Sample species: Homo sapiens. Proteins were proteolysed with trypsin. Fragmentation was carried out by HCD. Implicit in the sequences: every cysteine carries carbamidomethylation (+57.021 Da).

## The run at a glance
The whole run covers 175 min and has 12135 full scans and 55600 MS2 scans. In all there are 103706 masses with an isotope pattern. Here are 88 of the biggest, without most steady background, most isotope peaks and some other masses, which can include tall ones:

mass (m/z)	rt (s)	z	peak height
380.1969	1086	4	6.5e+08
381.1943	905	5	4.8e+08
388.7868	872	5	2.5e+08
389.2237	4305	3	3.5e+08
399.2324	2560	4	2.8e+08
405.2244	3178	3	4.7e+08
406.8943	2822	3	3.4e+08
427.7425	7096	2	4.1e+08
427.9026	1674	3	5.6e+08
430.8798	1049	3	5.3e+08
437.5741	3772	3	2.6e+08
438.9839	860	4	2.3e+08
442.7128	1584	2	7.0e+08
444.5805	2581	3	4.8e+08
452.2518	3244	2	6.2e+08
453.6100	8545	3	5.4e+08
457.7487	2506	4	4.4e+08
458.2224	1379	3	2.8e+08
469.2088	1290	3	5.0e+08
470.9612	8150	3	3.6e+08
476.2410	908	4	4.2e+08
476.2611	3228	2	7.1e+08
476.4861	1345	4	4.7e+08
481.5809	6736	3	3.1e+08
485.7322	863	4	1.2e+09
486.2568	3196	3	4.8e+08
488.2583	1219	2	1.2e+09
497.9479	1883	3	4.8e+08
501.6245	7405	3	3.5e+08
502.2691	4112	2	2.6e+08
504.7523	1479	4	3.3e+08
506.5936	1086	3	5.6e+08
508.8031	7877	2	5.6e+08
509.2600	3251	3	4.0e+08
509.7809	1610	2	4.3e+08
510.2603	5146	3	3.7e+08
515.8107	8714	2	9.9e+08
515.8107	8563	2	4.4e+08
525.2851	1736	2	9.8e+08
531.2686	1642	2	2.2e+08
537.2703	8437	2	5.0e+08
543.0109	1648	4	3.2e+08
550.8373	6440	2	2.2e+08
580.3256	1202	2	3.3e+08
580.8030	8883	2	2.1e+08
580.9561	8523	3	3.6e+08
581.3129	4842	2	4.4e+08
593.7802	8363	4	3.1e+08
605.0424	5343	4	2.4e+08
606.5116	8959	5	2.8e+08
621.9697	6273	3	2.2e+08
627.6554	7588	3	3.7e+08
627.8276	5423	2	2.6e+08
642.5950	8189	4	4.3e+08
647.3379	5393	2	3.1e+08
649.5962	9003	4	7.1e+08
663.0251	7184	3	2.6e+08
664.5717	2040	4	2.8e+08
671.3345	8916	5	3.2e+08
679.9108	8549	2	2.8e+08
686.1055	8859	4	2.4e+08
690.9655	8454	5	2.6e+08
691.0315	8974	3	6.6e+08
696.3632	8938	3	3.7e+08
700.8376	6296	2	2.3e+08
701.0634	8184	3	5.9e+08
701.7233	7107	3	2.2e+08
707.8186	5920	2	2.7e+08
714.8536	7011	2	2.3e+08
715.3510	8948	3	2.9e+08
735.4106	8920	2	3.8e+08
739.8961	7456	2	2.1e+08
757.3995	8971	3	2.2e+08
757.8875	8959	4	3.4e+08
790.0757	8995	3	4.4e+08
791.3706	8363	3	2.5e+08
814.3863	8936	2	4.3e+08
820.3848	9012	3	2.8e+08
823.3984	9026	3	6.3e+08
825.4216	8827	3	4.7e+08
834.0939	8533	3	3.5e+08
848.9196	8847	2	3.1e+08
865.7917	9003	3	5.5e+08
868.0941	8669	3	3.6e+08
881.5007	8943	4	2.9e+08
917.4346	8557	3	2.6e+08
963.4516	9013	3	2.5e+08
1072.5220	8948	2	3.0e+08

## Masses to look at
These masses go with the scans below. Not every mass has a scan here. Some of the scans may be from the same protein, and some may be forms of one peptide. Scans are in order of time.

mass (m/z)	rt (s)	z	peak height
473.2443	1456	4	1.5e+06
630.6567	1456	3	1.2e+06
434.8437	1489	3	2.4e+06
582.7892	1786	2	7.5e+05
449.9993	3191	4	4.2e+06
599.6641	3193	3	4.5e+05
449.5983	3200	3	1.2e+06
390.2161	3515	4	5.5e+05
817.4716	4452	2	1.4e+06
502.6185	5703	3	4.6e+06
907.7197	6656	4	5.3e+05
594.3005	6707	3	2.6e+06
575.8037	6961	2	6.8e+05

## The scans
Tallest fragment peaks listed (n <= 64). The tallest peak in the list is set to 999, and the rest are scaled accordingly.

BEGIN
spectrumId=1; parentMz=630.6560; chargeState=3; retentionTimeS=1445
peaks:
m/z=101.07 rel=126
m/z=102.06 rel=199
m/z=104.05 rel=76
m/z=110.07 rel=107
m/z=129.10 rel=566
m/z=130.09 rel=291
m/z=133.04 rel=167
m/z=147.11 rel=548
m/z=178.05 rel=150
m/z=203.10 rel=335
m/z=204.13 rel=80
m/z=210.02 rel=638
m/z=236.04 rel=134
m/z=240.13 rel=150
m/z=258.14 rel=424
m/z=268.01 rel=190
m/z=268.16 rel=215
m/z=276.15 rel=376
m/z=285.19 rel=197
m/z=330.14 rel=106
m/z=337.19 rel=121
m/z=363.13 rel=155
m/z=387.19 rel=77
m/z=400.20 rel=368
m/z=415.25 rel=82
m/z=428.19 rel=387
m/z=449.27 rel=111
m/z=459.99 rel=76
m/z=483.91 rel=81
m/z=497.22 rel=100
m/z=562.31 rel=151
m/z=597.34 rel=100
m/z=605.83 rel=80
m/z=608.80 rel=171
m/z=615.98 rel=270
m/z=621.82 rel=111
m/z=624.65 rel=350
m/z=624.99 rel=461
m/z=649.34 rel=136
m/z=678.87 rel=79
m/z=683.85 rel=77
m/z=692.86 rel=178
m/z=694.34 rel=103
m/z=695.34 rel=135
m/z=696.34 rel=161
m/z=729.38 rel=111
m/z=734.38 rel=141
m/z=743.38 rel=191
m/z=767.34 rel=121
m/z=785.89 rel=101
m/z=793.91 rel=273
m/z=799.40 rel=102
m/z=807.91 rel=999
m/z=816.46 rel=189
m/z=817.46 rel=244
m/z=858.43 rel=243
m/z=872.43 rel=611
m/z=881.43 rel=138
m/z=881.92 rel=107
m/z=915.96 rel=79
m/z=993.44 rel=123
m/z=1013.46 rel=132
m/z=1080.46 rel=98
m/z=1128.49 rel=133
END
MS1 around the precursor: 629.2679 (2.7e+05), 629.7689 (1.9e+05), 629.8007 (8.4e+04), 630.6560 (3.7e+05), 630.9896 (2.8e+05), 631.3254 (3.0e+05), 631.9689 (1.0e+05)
Candidate sequences:
1) RSRLTPVSPESSSTEEK (prob. 99%)
Source protein: Sequestosome-1 (SQSTM1, Q13501)
Fragment annotation: 807.91 b15²⁺; 872.43 b16²⁺; 129.10 y1-H2O; 147.11 y1; 624.99 precursor-NH3³⁺; 258.14 y2-H2O; 276.15 y2; 624.65 precursor-H2O³⁺; 203.10 y3²⁺; 130.09 y1-NH3; 102.06 imm E; 743.38 b14²⁺; 692.86 b13²⁺; 562.31 b10²⁺; 734.38 b14-H2O²⁺; 649.34 b12²⁺; 993.44 y9; 767.34 y7; 449.27 b8²⁺; 597.34 b5-NH3; 497.22 y9²⁺; 1080.46 y10; 605.83 b11²⁺; 387.19 y3-H2O; 683.85 b13-H2O²⁺

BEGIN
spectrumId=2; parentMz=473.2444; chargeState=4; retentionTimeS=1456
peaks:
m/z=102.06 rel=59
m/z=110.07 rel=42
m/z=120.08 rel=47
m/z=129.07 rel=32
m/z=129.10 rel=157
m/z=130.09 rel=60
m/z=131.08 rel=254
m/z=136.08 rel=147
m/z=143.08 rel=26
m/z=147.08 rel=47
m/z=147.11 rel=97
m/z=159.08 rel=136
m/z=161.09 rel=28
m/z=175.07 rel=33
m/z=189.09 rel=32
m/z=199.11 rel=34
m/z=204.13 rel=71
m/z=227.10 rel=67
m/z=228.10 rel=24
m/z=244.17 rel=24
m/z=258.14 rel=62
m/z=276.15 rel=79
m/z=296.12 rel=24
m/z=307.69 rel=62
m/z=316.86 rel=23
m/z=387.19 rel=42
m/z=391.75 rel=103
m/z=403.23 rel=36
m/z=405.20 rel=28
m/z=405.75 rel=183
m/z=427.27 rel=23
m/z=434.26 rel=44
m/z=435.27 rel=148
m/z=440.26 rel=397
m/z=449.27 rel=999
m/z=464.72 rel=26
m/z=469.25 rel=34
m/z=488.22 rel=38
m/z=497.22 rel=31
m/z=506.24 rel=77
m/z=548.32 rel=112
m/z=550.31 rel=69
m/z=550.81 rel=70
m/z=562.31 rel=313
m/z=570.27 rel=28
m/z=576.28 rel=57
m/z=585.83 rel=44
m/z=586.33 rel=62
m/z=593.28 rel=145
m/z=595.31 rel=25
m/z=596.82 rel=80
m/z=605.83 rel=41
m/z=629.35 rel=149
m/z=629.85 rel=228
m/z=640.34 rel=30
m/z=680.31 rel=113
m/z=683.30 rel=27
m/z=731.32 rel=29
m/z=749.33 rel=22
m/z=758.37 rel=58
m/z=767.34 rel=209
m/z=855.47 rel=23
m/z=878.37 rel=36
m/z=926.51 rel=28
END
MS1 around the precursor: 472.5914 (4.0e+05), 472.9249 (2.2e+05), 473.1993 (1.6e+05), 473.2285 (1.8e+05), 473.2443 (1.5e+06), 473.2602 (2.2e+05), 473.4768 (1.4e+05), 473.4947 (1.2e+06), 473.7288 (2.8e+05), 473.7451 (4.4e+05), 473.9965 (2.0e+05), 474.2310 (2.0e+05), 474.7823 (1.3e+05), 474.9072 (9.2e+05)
Same neutral mass as scan 1, in a different charge state and at about the same time. Recurring here: that scan's b8²⁺, b10²⁺, b11²⁺, y1, y2, y7 and y9²⁺.
Candidate sequences:
1) RSRLTPVSPESSSTEEK (prob. 99%)
Source protein: Sequestosome-1 (SQSTM1, Q13501)
Fragment annotation: 449.27 b8²⁺; 440.26 b8-H2O²⁺; 562.31 b10²⁺; 767.34 y7; 405.75 b7²⁺; 129.10 y1-H2O; 593.28 y5; 680.31 y6; 147.11 y1; 596.82 b11-H2O²⁺; 276.15 y2; 506.24 y4; 227.10 int. PE; 258.14 y2-H2O; 307.69 b5²⁺; 130.09 y1-NH3; 102.06 imm E; 147.08 int. SS-CO; 387.19 y3-H2O; 605.83 b11²⁺; 488.22 y9-H2O²⁺; 878.37 y8-H2O; 199.11 int. TP; 175.07 int. SS; 189.09 int. ST; 497.22 y9²⁺; 640.34 b12-H2O²⁺; 405.20 y3; 161.09 int. ST-CO; 749.33 y7-H2O

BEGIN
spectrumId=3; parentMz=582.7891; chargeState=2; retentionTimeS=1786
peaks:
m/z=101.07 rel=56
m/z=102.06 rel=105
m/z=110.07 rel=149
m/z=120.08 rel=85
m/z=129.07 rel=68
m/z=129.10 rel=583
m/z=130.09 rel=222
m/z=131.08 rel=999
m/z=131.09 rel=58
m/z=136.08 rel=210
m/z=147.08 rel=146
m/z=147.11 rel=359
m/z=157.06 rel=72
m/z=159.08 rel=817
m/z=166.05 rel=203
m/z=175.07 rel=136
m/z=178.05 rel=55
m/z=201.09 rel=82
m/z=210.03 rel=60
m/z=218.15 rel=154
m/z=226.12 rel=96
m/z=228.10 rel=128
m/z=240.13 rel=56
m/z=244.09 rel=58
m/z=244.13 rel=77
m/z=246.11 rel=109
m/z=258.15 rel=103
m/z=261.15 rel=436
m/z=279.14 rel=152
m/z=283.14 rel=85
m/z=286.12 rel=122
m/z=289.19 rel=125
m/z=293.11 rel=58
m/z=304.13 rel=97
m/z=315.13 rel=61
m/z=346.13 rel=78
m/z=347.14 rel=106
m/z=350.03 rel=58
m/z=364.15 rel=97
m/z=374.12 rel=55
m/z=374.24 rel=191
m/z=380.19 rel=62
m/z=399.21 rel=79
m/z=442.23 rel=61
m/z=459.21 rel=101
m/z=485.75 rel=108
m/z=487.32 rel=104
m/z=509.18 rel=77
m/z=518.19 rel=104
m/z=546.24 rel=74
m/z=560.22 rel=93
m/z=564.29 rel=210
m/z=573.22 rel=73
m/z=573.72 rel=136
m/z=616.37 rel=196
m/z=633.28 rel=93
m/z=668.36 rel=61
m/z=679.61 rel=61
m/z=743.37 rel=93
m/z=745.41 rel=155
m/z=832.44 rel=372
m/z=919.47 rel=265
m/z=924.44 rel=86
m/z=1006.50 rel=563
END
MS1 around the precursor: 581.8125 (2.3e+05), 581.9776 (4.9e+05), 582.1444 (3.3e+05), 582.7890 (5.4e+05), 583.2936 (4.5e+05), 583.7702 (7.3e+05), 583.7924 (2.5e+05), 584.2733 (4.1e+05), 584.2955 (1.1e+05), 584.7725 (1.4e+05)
Candidate sequences:
1) SASSSEELINK (prob. 99%)
Source protein: EH domain-binding protein 1 (EHBP1, Q8NDI1)
Fragment annotation: 131.08 a2; 159.08 b2; 129.10 y1-H2O; 1006.50 y9; 261.15 y2; 832.44 y7; 147.11 y1; 919.47 y8; 130.09 y1-NH3; 616.37 y5; 374.24 y3; 745.41 y6; 147.08 int. SS-CO; 175.07 int. SS; 228.10 b3-H2O; 246.11 b3; 102.06 imm E; 487.32 y4; 459.21 int. SEEL; 244.13 y2-NH3; 157.06 int. SS-H2O; 315.13 b4-H2O; 131.09 y1-NH3 isotope

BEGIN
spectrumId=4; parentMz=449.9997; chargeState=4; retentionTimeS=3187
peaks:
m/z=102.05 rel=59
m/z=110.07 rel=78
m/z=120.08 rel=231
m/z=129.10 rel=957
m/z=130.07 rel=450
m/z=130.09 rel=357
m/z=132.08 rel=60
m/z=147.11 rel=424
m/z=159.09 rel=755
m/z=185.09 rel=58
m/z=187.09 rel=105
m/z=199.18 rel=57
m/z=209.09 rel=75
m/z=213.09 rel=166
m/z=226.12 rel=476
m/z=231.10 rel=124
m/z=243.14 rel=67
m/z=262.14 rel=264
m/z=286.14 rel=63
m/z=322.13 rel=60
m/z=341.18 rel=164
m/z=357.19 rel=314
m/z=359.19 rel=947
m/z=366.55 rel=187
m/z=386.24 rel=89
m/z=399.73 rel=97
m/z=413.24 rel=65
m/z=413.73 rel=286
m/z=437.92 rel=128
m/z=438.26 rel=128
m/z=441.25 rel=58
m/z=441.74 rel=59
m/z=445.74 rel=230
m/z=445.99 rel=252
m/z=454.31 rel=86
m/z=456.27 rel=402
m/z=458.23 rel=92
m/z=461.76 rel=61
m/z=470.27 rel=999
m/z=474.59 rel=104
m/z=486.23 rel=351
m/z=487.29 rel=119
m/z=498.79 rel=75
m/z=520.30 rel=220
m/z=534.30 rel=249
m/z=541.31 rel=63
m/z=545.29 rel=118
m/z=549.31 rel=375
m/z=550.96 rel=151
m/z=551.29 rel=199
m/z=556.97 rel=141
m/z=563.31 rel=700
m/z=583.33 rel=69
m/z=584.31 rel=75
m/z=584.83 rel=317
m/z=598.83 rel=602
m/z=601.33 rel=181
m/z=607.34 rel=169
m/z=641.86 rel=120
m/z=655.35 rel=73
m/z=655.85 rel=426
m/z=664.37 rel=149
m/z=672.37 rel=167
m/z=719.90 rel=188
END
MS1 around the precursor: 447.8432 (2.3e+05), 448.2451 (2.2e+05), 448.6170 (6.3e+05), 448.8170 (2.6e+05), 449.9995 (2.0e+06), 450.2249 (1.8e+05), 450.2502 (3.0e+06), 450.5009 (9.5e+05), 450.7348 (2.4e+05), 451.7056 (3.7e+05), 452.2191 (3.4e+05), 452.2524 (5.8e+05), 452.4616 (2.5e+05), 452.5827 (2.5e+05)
Candidate sequences:
1) REAEARLLWANKPDK (prob. 99%)
Source protein: Sorting nexin-1 (SNX1, Q13596)
Fragment annotation: 470.27 b8²⁺; 129.10 y1-H2O; 359.19 y3; 159.09 imm W; 563.31 b9²⁺; 598.83 b10²⁺; 655.85 b11²⁺; 147.11 y1; 130.09 y1-NH3; 486.23 b4; 357.19 b3; 413.73 b7²⁺; 262.14 y2; 445.99 precursor-NH3⁴⁺ isotope; 534.30 y9-NH3²⁺; 445.74 precursor-NH3⁴⁺; 551.29 b14³⁺ isotope; 719.90 b12²⁺; 601.33 y5; 672.37 y6; 213.09 int. PD; 341.18 y3-H2O; 550.96 b14³⁺; 438.26 y11³⁺ isotope; 437.92 y11³⁺; 487.29 y4; 458.23 a4; 454.31 int. ARLL; 243.14 int. NK; 461.76 b8-NH3²⁺; 102.05 imm E; 185.09 int. PD-CO

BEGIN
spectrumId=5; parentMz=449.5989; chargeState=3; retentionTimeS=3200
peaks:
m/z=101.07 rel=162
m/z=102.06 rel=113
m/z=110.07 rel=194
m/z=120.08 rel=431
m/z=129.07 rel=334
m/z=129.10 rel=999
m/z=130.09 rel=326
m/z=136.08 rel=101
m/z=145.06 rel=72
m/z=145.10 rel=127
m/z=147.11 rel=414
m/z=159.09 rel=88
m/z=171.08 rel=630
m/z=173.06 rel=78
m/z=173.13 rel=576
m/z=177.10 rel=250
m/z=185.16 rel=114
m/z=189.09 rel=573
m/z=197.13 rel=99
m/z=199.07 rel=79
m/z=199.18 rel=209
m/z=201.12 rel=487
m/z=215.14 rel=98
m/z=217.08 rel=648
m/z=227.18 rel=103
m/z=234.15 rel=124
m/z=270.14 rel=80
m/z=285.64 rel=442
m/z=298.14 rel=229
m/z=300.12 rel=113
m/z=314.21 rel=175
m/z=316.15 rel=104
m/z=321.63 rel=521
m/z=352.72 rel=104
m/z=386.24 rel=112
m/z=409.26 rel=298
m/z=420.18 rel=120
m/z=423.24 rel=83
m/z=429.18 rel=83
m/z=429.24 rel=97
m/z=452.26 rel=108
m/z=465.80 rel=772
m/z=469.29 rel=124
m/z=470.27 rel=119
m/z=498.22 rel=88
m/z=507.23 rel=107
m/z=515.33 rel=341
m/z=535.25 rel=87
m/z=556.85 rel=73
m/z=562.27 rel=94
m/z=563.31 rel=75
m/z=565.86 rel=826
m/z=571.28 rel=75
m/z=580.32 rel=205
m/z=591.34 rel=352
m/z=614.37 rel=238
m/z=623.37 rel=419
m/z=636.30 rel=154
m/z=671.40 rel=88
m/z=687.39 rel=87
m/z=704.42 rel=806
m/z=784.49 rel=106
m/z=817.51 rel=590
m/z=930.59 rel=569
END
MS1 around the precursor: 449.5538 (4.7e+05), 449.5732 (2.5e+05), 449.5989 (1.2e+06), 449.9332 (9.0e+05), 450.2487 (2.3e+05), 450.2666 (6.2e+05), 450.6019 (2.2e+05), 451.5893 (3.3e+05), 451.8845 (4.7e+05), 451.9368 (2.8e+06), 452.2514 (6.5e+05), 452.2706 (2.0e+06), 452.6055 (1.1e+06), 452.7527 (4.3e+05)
Candidate sequences:
1) TDTVLILCRKK (prob. 99%)
Source protein: Calcyclin-binding protein (CACYBP, Q9HB71)
Fragment annotation: 129.10 y1-H2O; 565.86 y9²⁺; 704.42 y5; 465.80 y7²⁺; 217.08 b2; 817.51 y6; 173.13 int. TV-CO; 189.09 a2; 930.59 y7; 201.12 int. TV; 623.37 y10²⁺; 147.11 y1; 591.34 y4; 515.33 y8²⁺; 130.09 y1-NH3; 409.26 y6²⁺; 614.37 y10-H2O²⁺; 298.14 int. DTV-H2O; 199.18 int. LI-CO; 314.21 int. TVL; 300.12 b3-H2O; 316.15 int. DTV; 352.72 y5²⁺; 227.18 int. LI; 429.24 int. DTVL; 687.39 y5-NH3; 199.07 b2-H2O; 556.85 y9-H2O²⁺

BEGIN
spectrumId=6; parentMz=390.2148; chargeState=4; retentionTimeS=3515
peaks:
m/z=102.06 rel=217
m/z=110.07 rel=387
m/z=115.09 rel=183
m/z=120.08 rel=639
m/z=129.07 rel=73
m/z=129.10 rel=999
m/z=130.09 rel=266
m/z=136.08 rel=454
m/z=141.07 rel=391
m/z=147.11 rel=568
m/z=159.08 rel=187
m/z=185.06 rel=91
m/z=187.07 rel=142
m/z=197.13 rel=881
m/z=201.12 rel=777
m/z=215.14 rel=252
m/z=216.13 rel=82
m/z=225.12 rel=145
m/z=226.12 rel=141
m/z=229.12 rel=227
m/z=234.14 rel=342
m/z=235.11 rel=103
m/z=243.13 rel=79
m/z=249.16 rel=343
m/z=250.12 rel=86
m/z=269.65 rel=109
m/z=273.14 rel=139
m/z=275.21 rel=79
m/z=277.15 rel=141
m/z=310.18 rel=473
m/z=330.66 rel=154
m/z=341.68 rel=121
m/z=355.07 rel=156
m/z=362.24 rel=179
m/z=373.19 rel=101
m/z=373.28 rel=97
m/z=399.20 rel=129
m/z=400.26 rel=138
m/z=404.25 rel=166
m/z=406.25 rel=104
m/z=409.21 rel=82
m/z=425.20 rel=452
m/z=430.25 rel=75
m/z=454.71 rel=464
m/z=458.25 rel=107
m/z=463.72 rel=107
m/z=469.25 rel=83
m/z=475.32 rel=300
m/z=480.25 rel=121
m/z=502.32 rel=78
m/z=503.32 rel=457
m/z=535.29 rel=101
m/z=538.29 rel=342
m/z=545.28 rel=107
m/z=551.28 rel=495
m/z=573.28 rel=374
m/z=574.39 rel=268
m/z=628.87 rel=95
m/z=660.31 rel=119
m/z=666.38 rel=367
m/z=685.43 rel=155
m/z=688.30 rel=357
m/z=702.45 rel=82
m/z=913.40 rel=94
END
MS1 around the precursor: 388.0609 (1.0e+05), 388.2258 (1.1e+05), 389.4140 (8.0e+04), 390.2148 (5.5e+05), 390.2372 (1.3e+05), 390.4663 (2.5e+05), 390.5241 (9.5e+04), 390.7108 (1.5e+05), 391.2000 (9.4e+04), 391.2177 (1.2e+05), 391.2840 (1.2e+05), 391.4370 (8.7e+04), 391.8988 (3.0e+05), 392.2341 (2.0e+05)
Candidate sequences:
1) ADDGRPFPQVIKSK (prob. 99%)
Source protein: Fructose-bisphosphate aldolase A (ALDOA, P04075)
Fragment annotation: 129.10 y1-H2O; 120.08 imm F; 147.11 y1; 234.14 y2; 475.32 y4; 574.39 y5; 130.09 y1-NH3; 159.08 a2; 362.24 y3; 685.43 y6-NH3; 187.07 b2; 400.26 y7²⁺; 458.25 int. GRPF; 628.87 y11²⁺; 216.13 y2-H2O; 702.45 y6

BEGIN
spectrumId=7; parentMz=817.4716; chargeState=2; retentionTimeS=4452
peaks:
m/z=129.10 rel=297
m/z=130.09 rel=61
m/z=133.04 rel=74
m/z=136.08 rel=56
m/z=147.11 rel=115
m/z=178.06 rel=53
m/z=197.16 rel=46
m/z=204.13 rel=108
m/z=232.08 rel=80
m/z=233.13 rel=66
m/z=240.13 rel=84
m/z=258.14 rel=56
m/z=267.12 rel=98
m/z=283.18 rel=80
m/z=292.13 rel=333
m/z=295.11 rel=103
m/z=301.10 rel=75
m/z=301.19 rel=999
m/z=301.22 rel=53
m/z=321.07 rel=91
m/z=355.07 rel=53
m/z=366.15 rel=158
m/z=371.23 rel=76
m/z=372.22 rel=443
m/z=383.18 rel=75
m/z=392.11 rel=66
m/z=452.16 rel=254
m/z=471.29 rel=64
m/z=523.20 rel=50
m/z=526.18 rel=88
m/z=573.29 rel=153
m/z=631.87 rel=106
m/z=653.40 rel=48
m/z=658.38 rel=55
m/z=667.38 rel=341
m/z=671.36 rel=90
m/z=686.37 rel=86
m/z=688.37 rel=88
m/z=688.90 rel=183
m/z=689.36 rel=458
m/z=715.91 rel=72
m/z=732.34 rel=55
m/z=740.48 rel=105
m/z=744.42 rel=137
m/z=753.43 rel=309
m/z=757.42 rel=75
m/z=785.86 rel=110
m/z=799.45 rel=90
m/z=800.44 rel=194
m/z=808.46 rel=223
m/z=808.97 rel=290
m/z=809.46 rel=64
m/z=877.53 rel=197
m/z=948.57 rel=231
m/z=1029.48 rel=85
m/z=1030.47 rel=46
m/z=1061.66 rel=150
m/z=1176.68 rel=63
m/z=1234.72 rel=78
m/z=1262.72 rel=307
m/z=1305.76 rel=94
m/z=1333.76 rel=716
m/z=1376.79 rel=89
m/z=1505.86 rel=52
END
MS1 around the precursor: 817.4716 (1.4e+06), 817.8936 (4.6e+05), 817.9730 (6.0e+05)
Candidate sequences:
1) KELSDIAHRIVAPGK (prob. 99%)
Source protein: Fructose-bisphosphate aldolase A (ALDOA, P04075)
Fragment annotation: 301.19 y3; 1333.76 b12; 372.22 y4; 667.38 b12²⁺; 753.43 y14²⁺; 1262.72 b11; 129.10 y1-H2O; 808.97 precursor-NH3²⁺; 948.57 y9; 808.46 precursor-H2O²⁺; 877.53 y8; 688.90 y13²⁺; 573.29 b5; 1061.66 y10; 744.42 b14²⁺; 147.11 y1; 204.13 y2; 631.87 b11²⁺; 740.48 y7; 1305.76 a12; 1376.79 y13; 686.37 b6; 240.13 b2-H2O; 283.18 y3-H2O; 371.23 b3; 757.42 b7; 715.91 b13²⁺; 471.29 y5; 1176.68 y11; 130.09 y1-NH3; 258.14 b2; 658.38 b12-H2O²⁺; 1505.86 y14

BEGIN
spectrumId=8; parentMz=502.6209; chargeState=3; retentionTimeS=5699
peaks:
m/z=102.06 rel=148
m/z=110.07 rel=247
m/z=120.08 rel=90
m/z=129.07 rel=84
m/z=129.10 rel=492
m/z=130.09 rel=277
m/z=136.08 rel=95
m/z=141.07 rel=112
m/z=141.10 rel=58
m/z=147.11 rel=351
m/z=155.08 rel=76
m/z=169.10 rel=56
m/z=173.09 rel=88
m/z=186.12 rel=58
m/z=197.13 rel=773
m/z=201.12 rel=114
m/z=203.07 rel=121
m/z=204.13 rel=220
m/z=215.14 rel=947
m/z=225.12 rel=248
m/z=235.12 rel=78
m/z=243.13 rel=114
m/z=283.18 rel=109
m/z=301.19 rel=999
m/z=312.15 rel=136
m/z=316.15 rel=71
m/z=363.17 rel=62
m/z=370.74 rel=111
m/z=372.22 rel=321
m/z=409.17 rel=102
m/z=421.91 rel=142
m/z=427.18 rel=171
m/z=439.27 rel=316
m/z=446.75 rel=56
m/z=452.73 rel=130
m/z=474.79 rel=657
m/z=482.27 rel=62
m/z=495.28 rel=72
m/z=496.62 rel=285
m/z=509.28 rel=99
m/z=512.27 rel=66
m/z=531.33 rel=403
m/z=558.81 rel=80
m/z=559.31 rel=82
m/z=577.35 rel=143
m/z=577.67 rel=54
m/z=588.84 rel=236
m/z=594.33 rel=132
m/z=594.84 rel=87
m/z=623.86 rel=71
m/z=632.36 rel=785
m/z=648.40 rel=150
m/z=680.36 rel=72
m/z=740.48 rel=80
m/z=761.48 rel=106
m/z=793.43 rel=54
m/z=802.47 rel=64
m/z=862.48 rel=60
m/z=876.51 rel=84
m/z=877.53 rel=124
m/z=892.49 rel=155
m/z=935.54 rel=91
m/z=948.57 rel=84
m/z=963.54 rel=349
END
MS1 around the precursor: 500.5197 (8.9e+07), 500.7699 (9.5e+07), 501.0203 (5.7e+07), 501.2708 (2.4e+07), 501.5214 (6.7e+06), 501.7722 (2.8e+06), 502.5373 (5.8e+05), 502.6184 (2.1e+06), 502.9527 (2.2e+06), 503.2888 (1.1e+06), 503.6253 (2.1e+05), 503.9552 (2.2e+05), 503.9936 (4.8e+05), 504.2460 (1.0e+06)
Relative to scan 7, the neutral mass is about 128.09 Da lighter. Shared peaks include that scan's y1, y2, y3, y4, y7 and y9.
Candidate sequences:
1) ELSDIAHRIVAPGK (prob. 99%)
Source protein: Fructose-bisphosphate aldolase A (ALDOA, P04075)
Fragment annotation: 301.19 y3; 215.14 a2; 632.36 y12²⁺; 474.79 y9²⁺; 129.10 y1-H2O; 531.33 y10²⁺; 147.11 y1; 372.22 y4; 439.27 y8²⁺; 496.62 precursor-H2O³⁺; 130.09 y1-NH3; 225.12 b2-H2O; 110.07 imm H; 588.84 y11²⁺; 204.13 y2; 427.18 b4-H2O; 102.06 a1; 421.91 y12³⁺; 312.15 b3-H2O; 594.33 b11-H2O²⁺; 452.73 b8-H2O²⁺; 203.07 int. SD; 201.12 int. LS; 243.13 b2; 370.74 y7²⁺; 283.18 y3-H2O; 509.28 b9-H2O²⁺; 948.57 y9; 559.31 b10-H2O²⁺ isotope; 740.48 y7; 558.81 b10-H2O²⁺; 155.08 int. PG; 316.15 int. LSD; 186.12 y2-H2O; 141.10 int. AP-CO; 169.10 int. AP

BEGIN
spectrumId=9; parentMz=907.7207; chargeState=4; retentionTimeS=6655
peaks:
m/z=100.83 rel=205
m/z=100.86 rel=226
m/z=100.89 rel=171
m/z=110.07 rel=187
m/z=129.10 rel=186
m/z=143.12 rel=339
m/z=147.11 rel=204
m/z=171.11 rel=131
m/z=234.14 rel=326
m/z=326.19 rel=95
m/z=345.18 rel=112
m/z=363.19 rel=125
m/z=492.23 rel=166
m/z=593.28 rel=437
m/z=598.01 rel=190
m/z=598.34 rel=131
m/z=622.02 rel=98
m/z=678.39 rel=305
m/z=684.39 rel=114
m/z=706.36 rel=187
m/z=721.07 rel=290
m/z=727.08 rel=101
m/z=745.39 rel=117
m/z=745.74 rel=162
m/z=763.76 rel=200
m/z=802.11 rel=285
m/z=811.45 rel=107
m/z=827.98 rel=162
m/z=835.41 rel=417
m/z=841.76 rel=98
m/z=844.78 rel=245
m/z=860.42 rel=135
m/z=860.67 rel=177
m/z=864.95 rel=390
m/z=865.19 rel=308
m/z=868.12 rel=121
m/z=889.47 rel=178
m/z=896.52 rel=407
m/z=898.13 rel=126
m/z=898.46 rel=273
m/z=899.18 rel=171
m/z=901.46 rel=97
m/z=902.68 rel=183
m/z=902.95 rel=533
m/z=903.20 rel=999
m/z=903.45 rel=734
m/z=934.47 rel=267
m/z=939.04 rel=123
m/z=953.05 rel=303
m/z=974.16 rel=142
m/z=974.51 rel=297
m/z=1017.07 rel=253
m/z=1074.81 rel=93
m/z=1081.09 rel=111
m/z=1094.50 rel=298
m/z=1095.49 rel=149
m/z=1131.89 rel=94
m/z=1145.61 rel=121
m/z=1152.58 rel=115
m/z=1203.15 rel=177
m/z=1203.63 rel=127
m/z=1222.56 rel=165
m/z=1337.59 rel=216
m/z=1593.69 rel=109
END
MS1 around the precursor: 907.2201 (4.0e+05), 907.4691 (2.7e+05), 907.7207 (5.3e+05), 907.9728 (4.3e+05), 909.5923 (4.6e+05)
Candidate sequences:
1) AVPEHAARLQRLAQIHIQQQDQCVEITEESK as its M+2 isotope (prob. 98%)
Source protein: Dynactin subunit 3 (DCTN3, O75935)
Fragment annotation: 903.20 precursor-NH3⁴⁺ isotope; 903.45 precursor-NH3⁴⁺ 2nd isotope; 902.95 precursor-NH3⁴⁺; 593.28 y5; 835.41 y7; 896.52 b16²⁺; 143.12 a2; 234.14 y2; 678.39 b18³⁺; 953.05 b17²⁺; 1094.50 y9; 721.07 b19³⁺; 802.11 b21³⁺; 934.47 y8; 1017.07 b18²⁺; 844.78 b22³⁺; 1337.59 y11; 147.11 y1; 763.76 b20³⁺; 598.01 b16³⁺; 706.36 y6; 110.07 imm H; 129.10 y1-H2O; 492.23 y4; 1222.56 y10; 827.98 b15²⁺; 974.16 b25³⁺; 171.11 b2; 898.13 b23³⁺; 363.19 y3; 1152.58 y29³⁺; 345.18 y3-H2O; 1081.09 b19²⁺; 1593.69 y13

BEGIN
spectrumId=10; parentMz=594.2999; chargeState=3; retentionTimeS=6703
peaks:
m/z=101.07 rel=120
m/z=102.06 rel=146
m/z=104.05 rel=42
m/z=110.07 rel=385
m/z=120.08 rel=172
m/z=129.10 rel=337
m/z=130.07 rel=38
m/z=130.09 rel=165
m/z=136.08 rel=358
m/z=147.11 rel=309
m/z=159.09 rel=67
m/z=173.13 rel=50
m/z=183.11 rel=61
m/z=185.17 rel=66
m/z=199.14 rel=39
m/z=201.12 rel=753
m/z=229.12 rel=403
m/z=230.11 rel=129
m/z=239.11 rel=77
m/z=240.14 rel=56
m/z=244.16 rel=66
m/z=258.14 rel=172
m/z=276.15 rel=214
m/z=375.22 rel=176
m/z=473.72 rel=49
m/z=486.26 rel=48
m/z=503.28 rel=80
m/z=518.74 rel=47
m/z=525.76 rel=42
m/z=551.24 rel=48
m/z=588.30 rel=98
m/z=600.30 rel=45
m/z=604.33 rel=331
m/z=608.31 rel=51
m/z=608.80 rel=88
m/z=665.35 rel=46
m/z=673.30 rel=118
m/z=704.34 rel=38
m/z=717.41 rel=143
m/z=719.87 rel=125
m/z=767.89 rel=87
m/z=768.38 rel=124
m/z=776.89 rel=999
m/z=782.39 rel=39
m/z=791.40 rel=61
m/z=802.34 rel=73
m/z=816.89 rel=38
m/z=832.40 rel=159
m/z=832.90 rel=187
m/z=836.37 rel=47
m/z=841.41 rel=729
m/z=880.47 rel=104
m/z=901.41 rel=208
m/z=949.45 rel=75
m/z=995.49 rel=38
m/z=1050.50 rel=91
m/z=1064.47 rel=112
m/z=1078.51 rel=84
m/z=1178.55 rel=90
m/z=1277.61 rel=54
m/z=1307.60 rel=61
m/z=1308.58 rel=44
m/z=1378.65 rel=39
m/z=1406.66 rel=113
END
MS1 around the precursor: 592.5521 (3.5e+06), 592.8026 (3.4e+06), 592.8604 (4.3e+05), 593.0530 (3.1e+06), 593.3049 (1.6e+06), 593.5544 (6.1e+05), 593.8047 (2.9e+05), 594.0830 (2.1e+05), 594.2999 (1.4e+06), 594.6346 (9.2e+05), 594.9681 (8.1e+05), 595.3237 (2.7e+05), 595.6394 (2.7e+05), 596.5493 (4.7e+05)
Candidate sequences:
1) VENTRWDYLTQVEK (prob. 99%)
Source protein: Calcyclin-binding protein (CACYBP, Q9HB71)
Fragment annotation: 776.89 y12²⁺; 201.12 a2; 841.41 y13²⁺; 229.12 b2; 136.08 imm Y; 129.10 y1-H2O; 604.33 y5; 147.11 y1; 276.15 y2; 901.41 b7; 832.90 y13-NH3²⁺; 375.22 y3; 258.14 y2-H2O; 130.09 y1-NH3; 832.40 y13-H2O²⁺; 102.06 imm E; 717.41 y6; 230.11 int. TQ; 719.87 y11²⁺; 768.38 b6-H2O; 101.07 imm Q; 1406.66 b11; 1064.47 b8; 880.47 y7; 588.30 precursor-H2O³⁺; 767.89 y12-H2O²⁺; 503.28 y4; 159.09 imm W; 486.26 y4-NH3; 600.30 b5; 995.49 y8

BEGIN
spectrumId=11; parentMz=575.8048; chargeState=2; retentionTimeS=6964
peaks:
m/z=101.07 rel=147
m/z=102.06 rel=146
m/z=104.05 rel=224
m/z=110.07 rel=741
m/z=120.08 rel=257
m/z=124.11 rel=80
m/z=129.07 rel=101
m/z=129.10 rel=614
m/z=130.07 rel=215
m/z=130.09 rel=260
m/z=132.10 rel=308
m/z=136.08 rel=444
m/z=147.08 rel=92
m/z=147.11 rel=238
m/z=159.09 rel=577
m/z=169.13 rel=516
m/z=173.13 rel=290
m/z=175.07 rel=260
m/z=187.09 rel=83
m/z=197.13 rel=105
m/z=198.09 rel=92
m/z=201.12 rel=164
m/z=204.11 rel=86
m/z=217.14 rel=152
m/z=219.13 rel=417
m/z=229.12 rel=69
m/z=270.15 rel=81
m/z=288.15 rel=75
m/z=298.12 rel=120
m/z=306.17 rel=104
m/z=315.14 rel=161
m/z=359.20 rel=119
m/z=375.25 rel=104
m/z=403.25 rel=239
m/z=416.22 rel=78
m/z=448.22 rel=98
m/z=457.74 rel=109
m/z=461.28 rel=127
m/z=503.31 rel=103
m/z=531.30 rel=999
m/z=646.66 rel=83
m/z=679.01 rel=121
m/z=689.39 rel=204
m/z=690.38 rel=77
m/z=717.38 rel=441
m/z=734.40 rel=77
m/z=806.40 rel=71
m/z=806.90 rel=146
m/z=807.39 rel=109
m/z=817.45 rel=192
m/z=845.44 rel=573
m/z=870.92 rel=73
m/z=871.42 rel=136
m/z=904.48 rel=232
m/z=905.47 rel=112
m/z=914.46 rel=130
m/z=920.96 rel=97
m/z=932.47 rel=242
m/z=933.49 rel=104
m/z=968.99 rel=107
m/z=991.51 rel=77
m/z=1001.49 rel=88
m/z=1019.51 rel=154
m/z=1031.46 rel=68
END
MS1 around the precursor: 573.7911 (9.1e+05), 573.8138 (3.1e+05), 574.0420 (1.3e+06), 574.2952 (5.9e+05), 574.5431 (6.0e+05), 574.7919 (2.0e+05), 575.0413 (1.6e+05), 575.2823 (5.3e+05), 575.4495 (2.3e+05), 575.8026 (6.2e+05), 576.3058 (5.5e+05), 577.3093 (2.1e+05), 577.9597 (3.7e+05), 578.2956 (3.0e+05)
Candidate sequences:
1) RFVQWQSSI (prob. 99%)
Source protein: Protein tweety homolog 1 (TTYH1, Q9H313)
Fragment annotation: 531.30 b4; 159.09 imm W; 845.44 b6; 717.38 b5; 219.13 y2; 132.10 y1; 175.07 int. SS; 120.08 imm F; 932.47 b7; 403.25 b3; 904.48 a7; 689.39 a5; 817.45 a6; 201.12 y2-H2O; 315.14 int. QW; 1019.51 b8; 101.07 imm Q; 914.46 b7-H2O; 359.20 b5²⁺; 457.74 b7-H2O²⁺; 306.17 y3; 375.25 a3; 503.31 a4; 147.08 int. SS-CO; 1001.49 b8-H2O; 416.22 y4-H2O; 991.51 a8; 288.15 y3-H2O

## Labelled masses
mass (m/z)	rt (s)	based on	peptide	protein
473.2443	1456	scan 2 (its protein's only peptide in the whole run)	RSRLTPVSPESSSTEEK	SQSTM1 (rests on one peptide)
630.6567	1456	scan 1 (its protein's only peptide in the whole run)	RSRLTPVSPESSSTEEK	SQSTM1 (rests on one peptide)
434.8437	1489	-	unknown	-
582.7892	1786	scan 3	SASSSEELINK	EHBP1
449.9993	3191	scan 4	REAEARLLWANKPDK	SNX1
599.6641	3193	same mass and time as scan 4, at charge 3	REAEARLLWANKPDK	SNX1
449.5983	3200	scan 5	TDTVLILCRKK	CACYBP
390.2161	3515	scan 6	ADDGRPFPQVIKSK	ALDOA
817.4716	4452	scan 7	KELSDIAHRIVAPGK	ALDOA
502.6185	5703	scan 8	ELSDIAHRIVAPGK	ALDOA
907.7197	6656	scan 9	AVPEHAARLQRLAQIHIQQQDQCVEITEESK as its M+2 isotope	DCTN3
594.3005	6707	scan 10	VENTRWDYLTQVEK	CACYBP
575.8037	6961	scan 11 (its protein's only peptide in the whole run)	RFVQWQSSI	TTYH1 (rests on one peptide)

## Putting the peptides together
- Scans 5 and 10: 2 peptides of Calcyclin-binding protein (CACYBP, Q9HB71). These scans cover residues 147-171 of its 228 residues.
- Scans 6, 7 and 8: 3 peptides of Fructose-bisphosphate aldolase A (ALDOA, P04075). These scans cover residues 14-28 and 88-101 of its 364 residues.